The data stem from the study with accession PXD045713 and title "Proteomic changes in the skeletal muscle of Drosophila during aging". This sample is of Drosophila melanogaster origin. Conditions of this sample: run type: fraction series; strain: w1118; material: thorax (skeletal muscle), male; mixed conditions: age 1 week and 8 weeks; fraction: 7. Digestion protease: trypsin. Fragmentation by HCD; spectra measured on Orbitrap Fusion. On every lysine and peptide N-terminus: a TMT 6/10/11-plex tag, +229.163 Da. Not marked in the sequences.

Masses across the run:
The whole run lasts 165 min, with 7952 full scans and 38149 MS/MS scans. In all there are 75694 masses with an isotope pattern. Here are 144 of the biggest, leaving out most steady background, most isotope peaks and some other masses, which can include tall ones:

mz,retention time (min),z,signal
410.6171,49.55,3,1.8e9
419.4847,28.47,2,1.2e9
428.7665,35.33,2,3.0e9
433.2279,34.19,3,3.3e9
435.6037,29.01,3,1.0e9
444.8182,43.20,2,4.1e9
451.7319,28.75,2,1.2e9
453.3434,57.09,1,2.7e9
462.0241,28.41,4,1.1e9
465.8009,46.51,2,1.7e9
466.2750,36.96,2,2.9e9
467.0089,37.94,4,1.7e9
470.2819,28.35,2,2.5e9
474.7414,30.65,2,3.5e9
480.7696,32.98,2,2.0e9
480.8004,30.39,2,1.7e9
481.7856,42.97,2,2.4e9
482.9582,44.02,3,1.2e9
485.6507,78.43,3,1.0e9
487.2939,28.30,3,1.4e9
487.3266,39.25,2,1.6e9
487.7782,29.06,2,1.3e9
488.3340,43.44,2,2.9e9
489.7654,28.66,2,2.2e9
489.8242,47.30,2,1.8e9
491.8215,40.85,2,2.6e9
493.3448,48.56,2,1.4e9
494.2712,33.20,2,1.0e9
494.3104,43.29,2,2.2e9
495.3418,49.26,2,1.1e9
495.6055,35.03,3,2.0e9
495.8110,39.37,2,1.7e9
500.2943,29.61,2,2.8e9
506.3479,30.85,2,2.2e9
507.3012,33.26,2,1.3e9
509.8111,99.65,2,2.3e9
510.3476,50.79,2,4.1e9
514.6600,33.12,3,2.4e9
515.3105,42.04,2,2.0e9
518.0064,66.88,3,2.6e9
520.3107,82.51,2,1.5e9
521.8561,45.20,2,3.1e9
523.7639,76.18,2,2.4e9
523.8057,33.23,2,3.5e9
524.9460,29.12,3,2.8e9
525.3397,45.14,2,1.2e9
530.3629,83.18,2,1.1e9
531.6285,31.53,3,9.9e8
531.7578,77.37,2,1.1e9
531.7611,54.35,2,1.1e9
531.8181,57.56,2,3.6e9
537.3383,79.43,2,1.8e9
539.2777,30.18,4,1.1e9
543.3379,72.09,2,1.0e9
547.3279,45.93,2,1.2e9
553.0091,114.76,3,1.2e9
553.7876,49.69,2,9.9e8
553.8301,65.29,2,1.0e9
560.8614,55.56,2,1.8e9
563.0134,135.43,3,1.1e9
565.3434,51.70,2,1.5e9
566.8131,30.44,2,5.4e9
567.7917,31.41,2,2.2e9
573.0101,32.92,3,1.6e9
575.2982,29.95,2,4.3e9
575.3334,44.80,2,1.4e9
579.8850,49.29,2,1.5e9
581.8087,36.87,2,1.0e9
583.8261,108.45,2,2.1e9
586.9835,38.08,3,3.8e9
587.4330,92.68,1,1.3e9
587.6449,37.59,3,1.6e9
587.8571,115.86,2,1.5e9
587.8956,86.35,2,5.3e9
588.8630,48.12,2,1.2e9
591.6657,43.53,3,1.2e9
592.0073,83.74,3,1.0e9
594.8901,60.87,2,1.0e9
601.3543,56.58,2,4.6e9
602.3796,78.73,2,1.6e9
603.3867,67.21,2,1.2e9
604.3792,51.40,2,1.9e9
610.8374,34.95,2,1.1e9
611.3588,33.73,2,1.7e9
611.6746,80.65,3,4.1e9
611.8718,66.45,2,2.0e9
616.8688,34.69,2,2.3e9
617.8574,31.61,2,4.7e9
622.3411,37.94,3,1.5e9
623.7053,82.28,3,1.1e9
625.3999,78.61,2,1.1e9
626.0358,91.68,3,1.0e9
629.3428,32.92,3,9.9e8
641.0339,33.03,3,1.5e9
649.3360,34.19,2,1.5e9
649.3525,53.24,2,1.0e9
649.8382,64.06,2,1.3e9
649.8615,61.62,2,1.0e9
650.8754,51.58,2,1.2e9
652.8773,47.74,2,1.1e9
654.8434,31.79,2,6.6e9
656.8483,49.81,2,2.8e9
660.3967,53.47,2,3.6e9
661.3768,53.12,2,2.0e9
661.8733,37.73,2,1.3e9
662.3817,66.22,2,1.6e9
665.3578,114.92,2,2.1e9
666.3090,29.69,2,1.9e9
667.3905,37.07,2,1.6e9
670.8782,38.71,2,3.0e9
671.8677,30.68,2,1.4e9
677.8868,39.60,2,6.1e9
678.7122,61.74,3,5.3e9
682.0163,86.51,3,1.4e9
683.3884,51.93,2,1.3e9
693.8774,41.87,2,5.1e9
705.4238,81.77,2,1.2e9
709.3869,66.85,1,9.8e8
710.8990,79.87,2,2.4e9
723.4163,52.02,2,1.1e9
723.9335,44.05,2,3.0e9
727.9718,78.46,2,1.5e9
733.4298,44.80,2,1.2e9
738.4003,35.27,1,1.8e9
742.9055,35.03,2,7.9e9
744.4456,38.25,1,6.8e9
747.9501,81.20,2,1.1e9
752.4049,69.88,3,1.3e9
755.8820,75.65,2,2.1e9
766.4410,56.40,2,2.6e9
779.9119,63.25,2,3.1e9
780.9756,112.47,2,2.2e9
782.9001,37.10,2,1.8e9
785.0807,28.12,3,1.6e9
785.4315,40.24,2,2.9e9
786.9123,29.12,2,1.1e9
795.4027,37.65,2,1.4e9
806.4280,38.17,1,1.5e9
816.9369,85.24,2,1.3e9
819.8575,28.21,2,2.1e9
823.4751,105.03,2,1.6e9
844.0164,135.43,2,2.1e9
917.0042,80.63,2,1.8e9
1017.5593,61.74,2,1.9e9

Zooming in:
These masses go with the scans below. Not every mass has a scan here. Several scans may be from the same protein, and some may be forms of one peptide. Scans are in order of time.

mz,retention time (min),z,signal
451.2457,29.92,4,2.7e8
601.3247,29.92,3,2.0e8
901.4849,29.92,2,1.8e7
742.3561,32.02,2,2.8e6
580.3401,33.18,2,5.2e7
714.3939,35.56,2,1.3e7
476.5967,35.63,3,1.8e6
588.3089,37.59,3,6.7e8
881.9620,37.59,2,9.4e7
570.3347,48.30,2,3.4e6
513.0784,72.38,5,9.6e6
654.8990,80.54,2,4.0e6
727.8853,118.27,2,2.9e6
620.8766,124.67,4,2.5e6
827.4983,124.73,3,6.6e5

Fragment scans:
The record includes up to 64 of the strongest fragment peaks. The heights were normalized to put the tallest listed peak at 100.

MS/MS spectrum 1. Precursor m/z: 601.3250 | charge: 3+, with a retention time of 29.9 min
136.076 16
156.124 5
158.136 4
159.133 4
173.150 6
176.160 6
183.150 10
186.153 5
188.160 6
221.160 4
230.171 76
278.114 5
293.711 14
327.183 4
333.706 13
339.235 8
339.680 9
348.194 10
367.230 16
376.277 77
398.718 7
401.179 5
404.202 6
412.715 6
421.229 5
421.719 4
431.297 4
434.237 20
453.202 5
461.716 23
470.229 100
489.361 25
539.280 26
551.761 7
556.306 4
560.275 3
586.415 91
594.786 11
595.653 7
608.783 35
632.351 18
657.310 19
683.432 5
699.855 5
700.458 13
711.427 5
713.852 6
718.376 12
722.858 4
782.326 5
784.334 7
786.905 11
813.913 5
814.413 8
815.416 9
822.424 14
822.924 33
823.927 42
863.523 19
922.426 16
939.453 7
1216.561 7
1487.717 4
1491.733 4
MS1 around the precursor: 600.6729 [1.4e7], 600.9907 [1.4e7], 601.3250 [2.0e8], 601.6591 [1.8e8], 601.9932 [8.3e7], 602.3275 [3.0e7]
Match: HGDREDYNPIK
Conf.: very high, 99%
Protein: Limpet, isoform K (Lmpt, Q7KUQ6)
Labelled peaks: 376.277 = y1, 489.361 = y2, 586.415 = y3, 293.711 = y3^2+, 700.458 = y4, 863.523 = y5, 632.351 = y8^2+, 718.376 = y10^2+, 367.230 = b1, 539.280 = b3, 348.194 = b4^2+, 412.715 = b5^2+, 939.453 = b6, 470.229 = b6^2+, 551.761 = b7^2+, 1216.561 = b8, 608.783 = b8^2+, 657.310 = b9^2+, 713.852 = b10^2+, 683.432 = y4-17, 339.680 = b4-17^2+, 404.202 = b5-17^2+, 922.426 = b6-17, 461.716 = b6-17^2+, 339.235 = a1, 595.653 = prec-17^3+, 278.114 = internal-YN, 401.179 = internal-DRE, 136.076 = imm. Y, 230.171 = tag ion

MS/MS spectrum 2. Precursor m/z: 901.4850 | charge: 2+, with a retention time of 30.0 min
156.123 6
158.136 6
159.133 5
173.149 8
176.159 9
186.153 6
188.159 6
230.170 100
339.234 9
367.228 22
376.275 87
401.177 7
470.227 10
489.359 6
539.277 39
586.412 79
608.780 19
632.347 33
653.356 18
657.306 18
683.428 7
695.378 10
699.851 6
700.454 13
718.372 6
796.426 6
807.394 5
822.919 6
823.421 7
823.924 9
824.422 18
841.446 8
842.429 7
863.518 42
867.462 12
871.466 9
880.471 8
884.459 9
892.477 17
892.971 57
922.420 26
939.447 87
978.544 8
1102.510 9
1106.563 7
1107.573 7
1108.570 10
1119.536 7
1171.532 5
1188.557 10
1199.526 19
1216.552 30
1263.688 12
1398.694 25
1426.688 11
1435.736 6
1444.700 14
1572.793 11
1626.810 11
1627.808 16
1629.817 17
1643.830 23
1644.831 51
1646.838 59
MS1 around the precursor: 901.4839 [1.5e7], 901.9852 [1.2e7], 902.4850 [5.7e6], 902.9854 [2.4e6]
The same neutral mass as scan 1, at another charge and at about the same time. Shared peaks include scan 1's b9^2+, y1, y2, y3, y4, y5, y8^2+ and y10^2+.
Match: HGDREDYNPIK
Conf.: very high, 99%
Protein: Limpet, isoform K (Lmpt, Q7KUQ6)
Labelled peaks: 376.275 = y1, 489.359 = y2, 586.412 = y3, 700.454 = y4, 863.518 = y5, 978.544 = y6, 1263.688 = y8, 632.347 = y8^2+, 1435.736 = y10, 718.372 = y10^2+, 367.228 = b1, 539.277 = b3, 695.378 = b4, 824.422 = b5, 939.447 = b6, 470.227 = b6^2+, 1102.510 = b7, 1216.552 = b8, 608.780 = b8^2+, 657.306 = b9^2+, 1426.688 = b10, 683.428 = y4-17, 807.394 = b5-17, 922.420 = b6-17, 1199.526 = b8-17, 339.234 = a1, 796.426 = a5, 1188.557 = a8, 1398.694 = a10, 892.477 = prec-18^2+, 892.971 = prec-17^2+, 401.177 = internal-DRE, 230.170 = tag ion

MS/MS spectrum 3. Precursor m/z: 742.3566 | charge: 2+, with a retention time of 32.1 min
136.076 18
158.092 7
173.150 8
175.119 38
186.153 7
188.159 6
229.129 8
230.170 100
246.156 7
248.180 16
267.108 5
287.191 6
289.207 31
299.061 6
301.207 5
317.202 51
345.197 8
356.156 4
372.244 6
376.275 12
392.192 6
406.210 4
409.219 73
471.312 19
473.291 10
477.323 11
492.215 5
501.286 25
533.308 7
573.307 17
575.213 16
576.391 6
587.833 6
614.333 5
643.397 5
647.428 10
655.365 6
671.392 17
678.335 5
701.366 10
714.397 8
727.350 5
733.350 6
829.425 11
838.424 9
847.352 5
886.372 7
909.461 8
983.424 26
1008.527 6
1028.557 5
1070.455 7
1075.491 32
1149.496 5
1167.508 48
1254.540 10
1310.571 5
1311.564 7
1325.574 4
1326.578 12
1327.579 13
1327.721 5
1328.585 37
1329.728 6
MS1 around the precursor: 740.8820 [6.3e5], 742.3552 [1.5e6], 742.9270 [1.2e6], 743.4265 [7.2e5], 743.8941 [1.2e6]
Match: SPSPGSSMDYAR
Conf.: very high, 99%
Protein: Limpet, isoform K (Lmpt, Q7KUQ6)
Labelled peaks: 175.119 = y1, 246.156 = y2, 409.219 = y3, 886.372 = y8, 983.424 = y9, 492.215 = y9^2+, 1070.455 = y10, 1167.508 = y11, 317.202 = b1, 501.286 = b3, 655.365 = b5, 829.425 = b7, 1075.491 = b9, 158.092 = y1-17, 229.129 = y2-17, 392.192 = y3-17, 1149.496 = y11-18, 289.207 = a1, 473.291 = a3, 733.350 = prec-18^2+, 575.213 = internal-PGSSMD, 136.076 = imm. Y, 230.170 = tag ion
Likely interfering peptide: DIDQHAVTK/2 at m/z 742.93, with 376.275 = y1, 477.323 = y2, 573.307 = b3, 576.391 = y3, 647.428 = y4, 701.366 = b4, 838.424 = b5, 909.461 = b6, 1008.527 = b7

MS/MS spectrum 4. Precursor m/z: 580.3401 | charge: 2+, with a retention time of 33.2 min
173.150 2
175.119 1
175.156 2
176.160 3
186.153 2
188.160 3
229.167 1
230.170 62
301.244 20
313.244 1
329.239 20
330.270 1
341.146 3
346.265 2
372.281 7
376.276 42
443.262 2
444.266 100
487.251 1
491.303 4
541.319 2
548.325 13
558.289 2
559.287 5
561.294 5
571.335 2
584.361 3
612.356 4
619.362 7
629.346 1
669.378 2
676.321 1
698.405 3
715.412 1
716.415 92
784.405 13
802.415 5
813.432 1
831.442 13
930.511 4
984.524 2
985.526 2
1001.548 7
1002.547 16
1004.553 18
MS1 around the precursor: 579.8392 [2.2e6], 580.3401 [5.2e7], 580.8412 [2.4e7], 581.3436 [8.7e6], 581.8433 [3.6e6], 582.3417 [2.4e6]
Match: VDPAGDK
Conf.: very high, 99%
Protein: Limpet, isoform K (Lmpt, Q7KUQ6)
Labelled peaks: 376.276 = y1, 491.303 = y2, 548.325 = y3, 619.362 = y4, 716.415 = y5, 831.442 = y6, 329.239 = b1, 444.266 = b2, 541.319 = b3, 612.356 = b4, 669.378 = b5, 784.405 = b6, 698.405 = y5-18, 813.432 = y6-18, 301.244 = a1, 584.361 = a4, 571.335 = prec-18^2+, 341.146 = internal-DPAG, 230.170 = tag ion

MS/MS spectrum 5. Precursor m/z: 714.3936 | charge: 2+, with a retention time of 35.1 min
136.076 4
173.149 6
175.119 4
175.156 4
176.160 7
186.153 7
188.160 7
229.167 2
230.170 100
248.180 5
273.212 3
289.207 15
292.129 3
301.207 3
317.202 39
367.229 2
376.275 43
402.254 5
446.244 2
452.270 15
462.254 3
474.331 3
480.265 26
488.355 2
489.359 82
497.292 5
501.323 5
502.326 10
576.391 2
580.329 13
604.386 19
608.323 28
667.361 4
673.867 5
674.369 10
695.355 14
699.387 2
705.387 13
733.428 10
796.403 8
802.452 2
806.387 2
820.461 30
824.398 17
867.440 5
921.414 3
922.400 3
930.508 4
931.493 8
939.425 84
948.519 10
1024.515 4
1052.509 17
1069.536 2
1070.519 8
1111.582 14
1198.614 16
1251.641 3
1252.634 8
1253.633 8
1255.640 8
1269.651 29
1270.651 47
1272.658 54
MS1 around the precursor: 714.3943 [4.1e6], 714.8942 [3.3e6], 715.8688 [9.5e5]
Match: SYQSEDLK
Conf.: very high, 99%
Protein: Angiotensin-converting enzyme (Ance, Q10714)
Labelled peaks: 376.275 = y1, 489.359 = y2, 604.386 = y3, 733.428 = y4, 820.461 = y5, 948.519 = y6, 1111.582 = y7, 317.202 = b1, 480.265 = b2, 608.323 = b3, 695.355 = b4, 824.398 = b5, 939.425 = b6, 1052.509 = b7, 802.452 = y5-18, 930.508 = y6-18, 931.493 = y6-17, 462.254 = b2-18, 806.387 = b5-18, 921.414 = b6-18, 922.400 = b6-17, 289.207 = a1, 452.270 = a2, 580.329 = a3, 667.361 = a4, 796.403 = a5, 1024.515 = a7, 705.387 = prec-18^2+, 292.129 = internal-YQ, 136.076 = imm. Y, 230.170 = tag ion

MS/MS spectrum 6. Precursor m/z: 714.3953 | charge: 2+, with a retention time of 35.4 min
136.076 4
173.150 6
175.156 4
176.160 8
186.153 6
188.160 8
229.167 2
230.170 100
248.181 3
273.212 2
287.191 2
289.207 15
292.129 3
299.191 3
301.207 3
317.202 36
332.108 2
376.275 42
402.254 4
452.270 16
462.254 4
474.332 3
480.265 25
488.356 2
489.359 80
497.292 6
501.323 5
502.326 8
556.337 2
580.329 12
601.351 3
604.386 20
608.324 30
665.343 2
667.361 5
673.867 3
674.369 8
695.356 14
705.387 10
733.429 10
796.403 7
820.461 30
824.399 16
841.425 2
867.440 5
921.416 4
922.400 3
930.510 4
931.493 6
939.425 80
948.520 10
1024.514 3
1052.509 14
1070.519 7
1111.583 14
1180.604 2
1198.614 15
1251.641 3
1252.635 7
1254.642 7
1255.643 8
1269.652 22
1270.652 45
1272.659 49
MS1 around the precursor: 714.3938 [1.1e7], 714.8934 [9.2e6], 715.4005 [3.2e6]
The same precursor as scan 5 and at about the same time. The peaks in common include scan 5's b7, y1, y2, y3, y4, y5, y6 and y7.
Match: SYQSEDLK
Conf.: very high, 99%
Protein: Angiotensin-converting enzyme (Ance, Q10714)
Labelled peaks: 376.275 = y1, 489.359 = y2, 604.386 = y3, 733.429 = y4, 820.461 = y5, 948.520 = y6, 1111.583 = y7, 317.202 = b1, 480.265 = b2, 608.324 = b3, 695.356 = b4, 824.399 = b5, 939.425 = b6, 1052.509 = b7, 930.510 = y6-18, 931.493 = y6-17, 462.254 = b2-18, 921.416 = b6-18, 922.400 = b6-17, 289.207 = a1, 452.270 = a2, 580.329 = a3, 667.361 = a4, 796.403 = a5, 1024.514 = a7, 705.387 = prec-18^2+, 292.129 = internal-YQ, 332.108 = internal-SED, 136.076 = imm. Y, 230.170 = tag ion

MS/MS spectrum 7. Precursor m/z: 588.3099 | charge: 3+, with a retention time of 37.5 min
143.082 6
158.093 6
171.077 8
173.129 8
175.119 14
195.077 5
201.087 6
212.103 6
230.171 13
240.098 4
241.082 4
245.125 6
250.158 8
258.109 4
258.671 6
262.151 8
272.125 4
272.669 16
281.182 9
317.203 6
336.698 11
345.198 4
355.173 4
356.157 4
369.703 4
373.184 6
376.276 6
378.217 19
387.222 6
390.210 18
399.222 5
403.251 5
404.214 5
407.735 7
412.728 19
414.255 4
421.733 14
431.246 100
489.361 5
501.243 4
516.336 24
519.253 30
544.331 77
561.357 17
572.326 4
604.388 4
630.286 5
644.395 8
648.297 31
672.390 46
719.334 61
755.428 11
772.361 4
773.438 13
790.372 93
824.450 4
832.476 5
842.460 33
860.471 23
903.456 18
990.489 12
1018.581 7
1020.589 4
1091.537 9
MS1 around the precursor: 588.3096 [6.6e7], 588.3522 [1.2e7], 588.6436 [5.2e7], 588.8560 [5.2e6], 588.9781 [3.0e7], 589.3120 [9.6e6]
Match: SNLQTSIAAEEQSR
Conf.: very high, 99%
Protein: Limpet, isoform K (Lmpt, Q7KUQ6)
Labelled peaks: 175.119 = y1, 262.151 = y2, 390.210 = y3, 519.253 = y4, 648.297 = y5, 719.334 = y6, 790.372 = y7, 903.456 = y8, 990.489 = y9, 1091.537 = y10, 317.203 = b1, 431.246 = b2, 544.331 = b3, 672.390 = b4, 773.438 = b5, 860.471 = b6, 158.093 = y1-17, 245.125 = y2-17, 373.184 = y3-17, 501.243 = y4-18, 630.286 = y5-18, 772.361 = y7-18, 755.428 = b5-18, 842.460 = b6-18, 403.251 = a2, 516.336 = a3, 644.395 = a4, 832.476 = a6, 143.082 = internal-AA, 201.087 = internal-AE, 240.098 = internal-EQ-18, 258.109 = internal-EQ, 272.125 = internal-AAE, 230.171 = tag ion

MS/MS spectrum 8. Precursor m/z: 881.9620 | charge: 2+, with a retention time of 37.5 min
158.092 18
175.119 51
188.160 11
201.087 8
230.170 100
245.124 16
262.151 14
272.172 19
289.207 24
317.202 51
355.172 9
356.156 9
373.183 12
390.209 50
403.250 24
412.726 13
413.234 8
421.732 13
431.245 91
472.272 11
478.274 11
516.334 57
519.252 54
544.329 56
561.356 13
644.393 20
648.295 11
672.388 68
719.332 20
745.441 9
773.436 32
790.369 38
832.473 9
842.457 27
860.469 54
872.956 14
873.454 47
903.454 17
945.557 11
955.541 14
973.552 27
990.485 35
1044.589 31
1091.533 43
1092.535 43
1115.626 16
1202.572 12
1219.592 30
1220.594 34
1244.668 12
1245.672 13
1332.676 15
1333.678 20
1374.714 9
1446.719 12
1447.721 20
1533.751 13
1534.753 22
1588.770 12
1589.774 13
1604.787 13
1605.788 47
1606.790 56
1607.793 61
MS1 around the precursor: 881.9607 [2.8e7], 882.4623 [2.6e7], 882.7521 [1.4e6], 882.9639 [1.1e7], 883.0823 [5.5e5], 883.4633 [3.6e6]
Same neutral mass as scan 7, at another charge and at about the same time. Recurring here: that scan's y3, y4, y5, y6, y7, y8, y9 and y10.
Match: SNLQTSIAAEEQSR
Conf.: very high, 99%
Protein: Limpet, isoform K (Lmpt, Q7KUQ6)
Labelled peaks: 175.119 = y1, 262.151 = y2, 390.209 = y3, 519.252 = y4, 648.295 = y5, 719.332 = y6, 790.369 = y7, 903.454 = y8, 990.485 = y9, 1091.533 = y10, 1219.592 = y11, 1332.676 = y12, 1446.719 = y13, 317.202 = b1, 431.245 = b2, 544.329 = b3, 672.388 = b4, 773.436 = b5, 860.469 = b6, 973.552 = b7, 1044.589 = b8, 1115.626 = b9, 1244.668 = b10, 158.092 = y1-17, 245.124 = y2-17, 373.183 = y3-17, 1202.572 = y11-17, 413.234 = b2-18, 842.457 = b6-18, 955.541 = b7-18, 289.207 = a1, 403.250 = a2, 516.334 = a3, 644.393 = a4, 745.441 = a5, 832.473 = a6, 945.557 = a7, 872.956 = prec-18^2+, 873.454 = prec-17^2+, 201.087 = internal-AE, 230.170 = tag ion, 1092.535 = y10 isotope, 1220.594 = y11 isotope, 1245.672 = b10 isotope, 1333.678 = y12 isotope, 1447.721 = y13 isotope

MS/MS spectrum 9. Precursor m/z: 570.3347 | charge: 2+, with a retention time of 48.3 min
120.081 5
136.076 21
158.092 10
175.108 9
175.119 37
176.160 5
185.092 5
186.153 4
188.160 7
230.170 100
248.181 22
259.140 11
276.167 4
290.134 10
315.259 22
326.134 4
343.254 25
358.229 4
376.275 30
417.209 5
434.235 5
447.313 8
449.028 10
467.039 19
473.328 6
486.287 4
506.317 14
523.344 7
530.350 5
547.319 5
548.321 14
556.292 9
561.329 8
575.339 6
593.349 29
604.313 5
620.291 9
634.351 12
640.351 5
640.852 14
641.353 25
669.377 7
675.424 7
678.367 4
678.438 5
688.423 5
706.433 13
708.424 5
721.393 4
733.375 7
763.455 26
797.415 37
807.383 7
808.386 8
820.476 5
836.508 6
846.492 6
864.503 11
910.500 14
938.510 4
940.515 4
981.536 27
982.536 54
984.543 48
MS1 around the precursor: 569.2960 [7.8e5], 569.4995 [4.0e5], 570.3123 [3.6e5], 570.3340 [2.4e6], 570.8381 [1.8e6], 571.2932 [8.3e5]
Match: IYSLGTTR
Conf.: very high, 99%
Protein: RNA polymerase-associated protein Rtf1 (Rtf1, Q9W261)
Labelled peaks: 175.119 = y1, 276.167 = y2, 434.235 = y4, 547.319 = y5, 634.351 = y6, 797.415 = y7, 343.254 = b1, 506.317 = b2, 593.349 = b3, 706.433 = b4, 763.455 = b5, 864.503 = b6, 158.092 = y1-17, 259.140 = y2-17, 417.209 = y4-17, 575.339 = b3-18, 688.423 = b4-18, 846.492 = b6-18, 315.259 = a1, 678.438 = a4, 836.508 = a6, 561.329 = prec-18^2+, 136.076 = imm. Y, 230.170 = tag ion

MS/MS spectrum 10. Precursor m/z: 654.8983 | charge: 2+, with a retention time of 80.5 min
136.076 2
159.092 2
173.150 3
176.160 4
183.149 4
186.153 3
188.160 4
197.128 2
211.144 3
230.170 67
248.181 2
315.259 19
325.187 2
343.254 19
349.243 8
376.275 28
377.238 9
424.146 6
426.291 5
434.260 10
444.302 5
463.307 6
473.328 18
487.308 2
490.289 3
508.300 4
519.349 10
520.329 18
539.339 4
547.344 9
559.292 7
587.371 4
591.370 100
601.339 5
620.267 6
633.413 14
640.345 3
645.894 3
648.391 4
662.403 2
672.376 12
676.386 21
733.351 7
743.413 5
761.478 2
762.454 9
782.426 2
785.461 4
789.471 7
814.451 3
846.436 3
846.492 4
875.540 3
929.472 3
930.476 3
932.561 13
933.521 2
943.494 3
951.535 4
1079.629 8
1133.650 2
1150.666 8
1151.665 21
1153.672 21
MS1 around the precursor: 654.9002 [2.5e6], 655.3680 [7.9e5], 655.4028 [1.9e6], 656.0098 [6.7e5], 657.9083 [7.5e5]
Match: FGLELGSK
Conf.: very high, 99%
Protein: Adenosine kinase (Adk3, Q7JWW6)
Labelled peaks: 376.275 = y1, 463.307 = y2, 520.329 = y3, 633.413 = y4, 762.454 = y5, 875.540 = y6, 932.561 = y7, 377.238 = b1, 434.260 = b2, 547.344 = b3, 676.386 = b4, 789.471 = b5, 846.492 = b6, 933.521 = b7, 349.243 = a1, 519.349 = a3, 648.391 = a4, 761.478 = a5, 645.894 = prec-18^2+, 230.170 = tag ion

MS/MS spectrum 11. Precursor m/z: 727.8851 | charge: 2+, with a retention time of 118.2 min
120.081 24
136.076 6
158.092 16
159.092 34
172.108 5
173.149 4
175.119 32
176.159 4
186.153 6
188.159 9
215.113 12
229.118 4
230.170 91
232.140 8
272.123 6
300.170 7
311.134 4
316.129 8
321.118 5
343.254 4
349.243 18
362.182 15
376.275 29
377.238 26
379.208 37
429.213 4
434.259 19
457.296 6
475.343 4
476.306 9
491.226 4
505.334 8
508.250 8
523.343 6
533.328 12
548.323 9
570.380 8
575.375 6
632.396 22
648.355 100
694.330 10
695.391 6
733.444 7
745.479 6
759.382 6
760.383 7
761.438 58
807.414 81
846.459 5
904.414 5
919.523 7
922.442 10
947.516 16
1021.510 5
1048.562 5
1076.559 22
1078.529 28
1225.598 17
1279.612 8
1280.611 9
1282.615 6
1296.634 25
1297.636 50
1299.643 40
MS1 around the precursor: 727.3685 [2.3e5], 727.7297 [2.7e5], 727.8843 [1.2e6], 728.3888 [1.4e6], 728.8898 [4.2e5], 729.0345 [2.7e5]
Match: FGVDLWEFGR
Conf.: very high, 99%
Protein: Stolid, isoform H (stol, X2J9Z3)
Labelled peaks: 175.119 = y1, 232.140 = y2, 379.208 = y3, 508.250 = y4, 694.330 = y5, 807.414 = y6, 922.442 = y7, 1021.510 = y8, 1078.529 = y9, 377.238 = b1, 434.259 = b2, 533.328 = b3, 648.355 = b4, 761.438 = b5, 947.516 = b6, 1076.559 = b7, 158.092 = y1-17, 215.113 = y2-17, 362.182 = y3-17, 491.226 = y4-17, 349.243 = a1, 505.334 = a3, 733.444 = a5, 919.523 = a6, 1048.562 = a7, 229.118 = internal-DL, 272.123 = internal-GVD, 300.170 = internal-LW, 316.129 = internal-WE, 429.213 = internal-LWE, 120.081 = imm. F, 159.092 = imm. W, 230.170 = tag ion

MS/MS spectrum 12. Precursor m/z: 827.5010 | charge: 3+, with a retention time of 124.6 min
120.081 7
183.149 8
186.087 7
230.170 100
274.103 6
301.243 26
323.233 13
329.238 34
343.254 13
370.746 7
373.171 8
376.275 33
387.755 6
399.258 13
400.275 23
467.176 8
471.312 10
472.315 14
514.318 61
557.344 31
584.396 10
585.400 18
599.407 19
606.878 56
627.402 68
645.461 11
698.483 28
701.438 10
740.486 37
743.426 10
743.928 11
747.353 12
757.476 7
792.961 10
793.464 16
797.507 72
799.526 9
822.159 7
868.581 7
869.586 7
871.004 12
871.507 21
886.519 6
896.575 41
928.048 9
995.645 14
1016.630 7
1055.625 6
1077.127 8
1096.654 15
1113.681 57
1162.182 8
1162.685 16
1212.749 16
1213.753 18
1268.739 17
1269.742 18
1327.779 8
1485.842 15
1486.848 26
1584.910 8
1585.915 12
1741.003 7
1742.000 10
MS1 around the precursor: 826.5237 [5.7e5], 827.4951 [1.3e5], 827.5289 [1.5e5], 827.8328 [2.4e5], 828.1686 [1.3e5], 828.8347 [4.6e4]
Match: VANLLGVVGTDVPIEEIRK
Conf.: very high, 99%
Protein: Stolid, isoform H (stol, X2J9Z3)
Labelled peaks: 376.275 = y1, 645.461 = y3, 323.233 = y3^2+, 387.755 = y4^2+, 1016.630 = y6, 1113.681 = y7, 557.344 = y7^2+, 1212.749 = y8, 606.878 = y8^2+, 1327.779 = y9, 1485.842 = y11, 743.426 = y11^2+, 1584.910 = y12, 792.961 = y12^2+, 1741.003 = y14, 871.004 = y14^2+, 329.238 = b1, 400.275 = b2, 514.318 = b3, 627.402 = b4, 740.486 = b5, 797.507 = b6, 896.575 = b7, 995.645 = b8, 1268.739 = b11, 757.476 = y4-17, 886.519 = y5-17, 1096.654 = y7-17, 301.243 = a1, 599.407 = a4, 868.581 = a7, 186.087 = internal-AN, 274.103 = internal-GTD, 373.171 = internal-VGTD, 230.170 = tag ion, 743.928 = y11^2+ isotope, 793.464 = y12^2+ isotope, 869.586 = a7 isotope, 871.507 = y14^2+ isotope, 1213.753 = y8 isotope, 1269.742 = b11 isotope, 1486.848 = y11 isotope, 1585.915 = y12 isotope, 1742.000 = y14 isotope

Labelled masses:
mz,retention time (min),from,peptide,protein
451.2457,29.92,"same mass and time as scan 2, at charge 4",HGDREDYNPIK,Lmpt
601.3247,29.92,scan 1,HGDREDYNPIK,Lmpt
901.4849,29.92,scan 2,HGDREDYNPIK,Lmpt
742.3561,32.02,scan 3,SPSPGSSMDYAR,Lmpt
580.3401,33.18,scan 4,VDPAGDK,Lmpt
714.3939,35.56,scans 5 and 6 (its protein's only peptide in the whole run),SYQSEDLK,Ance (rests on one peptide)
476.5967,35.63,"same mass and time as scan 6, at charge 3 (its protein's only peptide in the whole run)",SYQSEDLK,Ance (rests on one peptide)
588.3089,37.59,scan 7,SNLQTSIAAEEQSR,Lmpt
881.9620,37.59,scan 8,SNLQTSIAAEEQSR,Lmpt
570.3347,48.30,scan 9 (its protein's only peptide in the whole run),IYSLGTTR,Rtf1 (rests on one peptide)
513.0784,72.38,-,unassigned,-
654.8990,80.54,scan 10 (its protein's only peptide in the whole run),FGLELGSK,Adk3 (rests on one peptide)
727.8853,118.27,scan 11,FGVDLWEFGR,stol
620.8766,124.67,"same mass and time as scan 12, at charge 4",VANLLGVVGTDVPIEEIRK,stol
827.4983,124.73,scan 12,VANLLGVVGTDVPIEEIRK,stol

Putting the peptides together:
- Scans 1, 2, 3, 4, 7 and 8: 4 peptides of Limpet, isoform K (Lmpt, Q7KUQ6). These scans cover residues 95-101, 543-553, 692-705 and 1321-1332 of its 2147 residues.
- Scans 11 and 12: 2 peptides of Stolid, isoform H (stol, X2J9Z3). These scans cover residues 46-55 and 496-514 of its 1271 residues.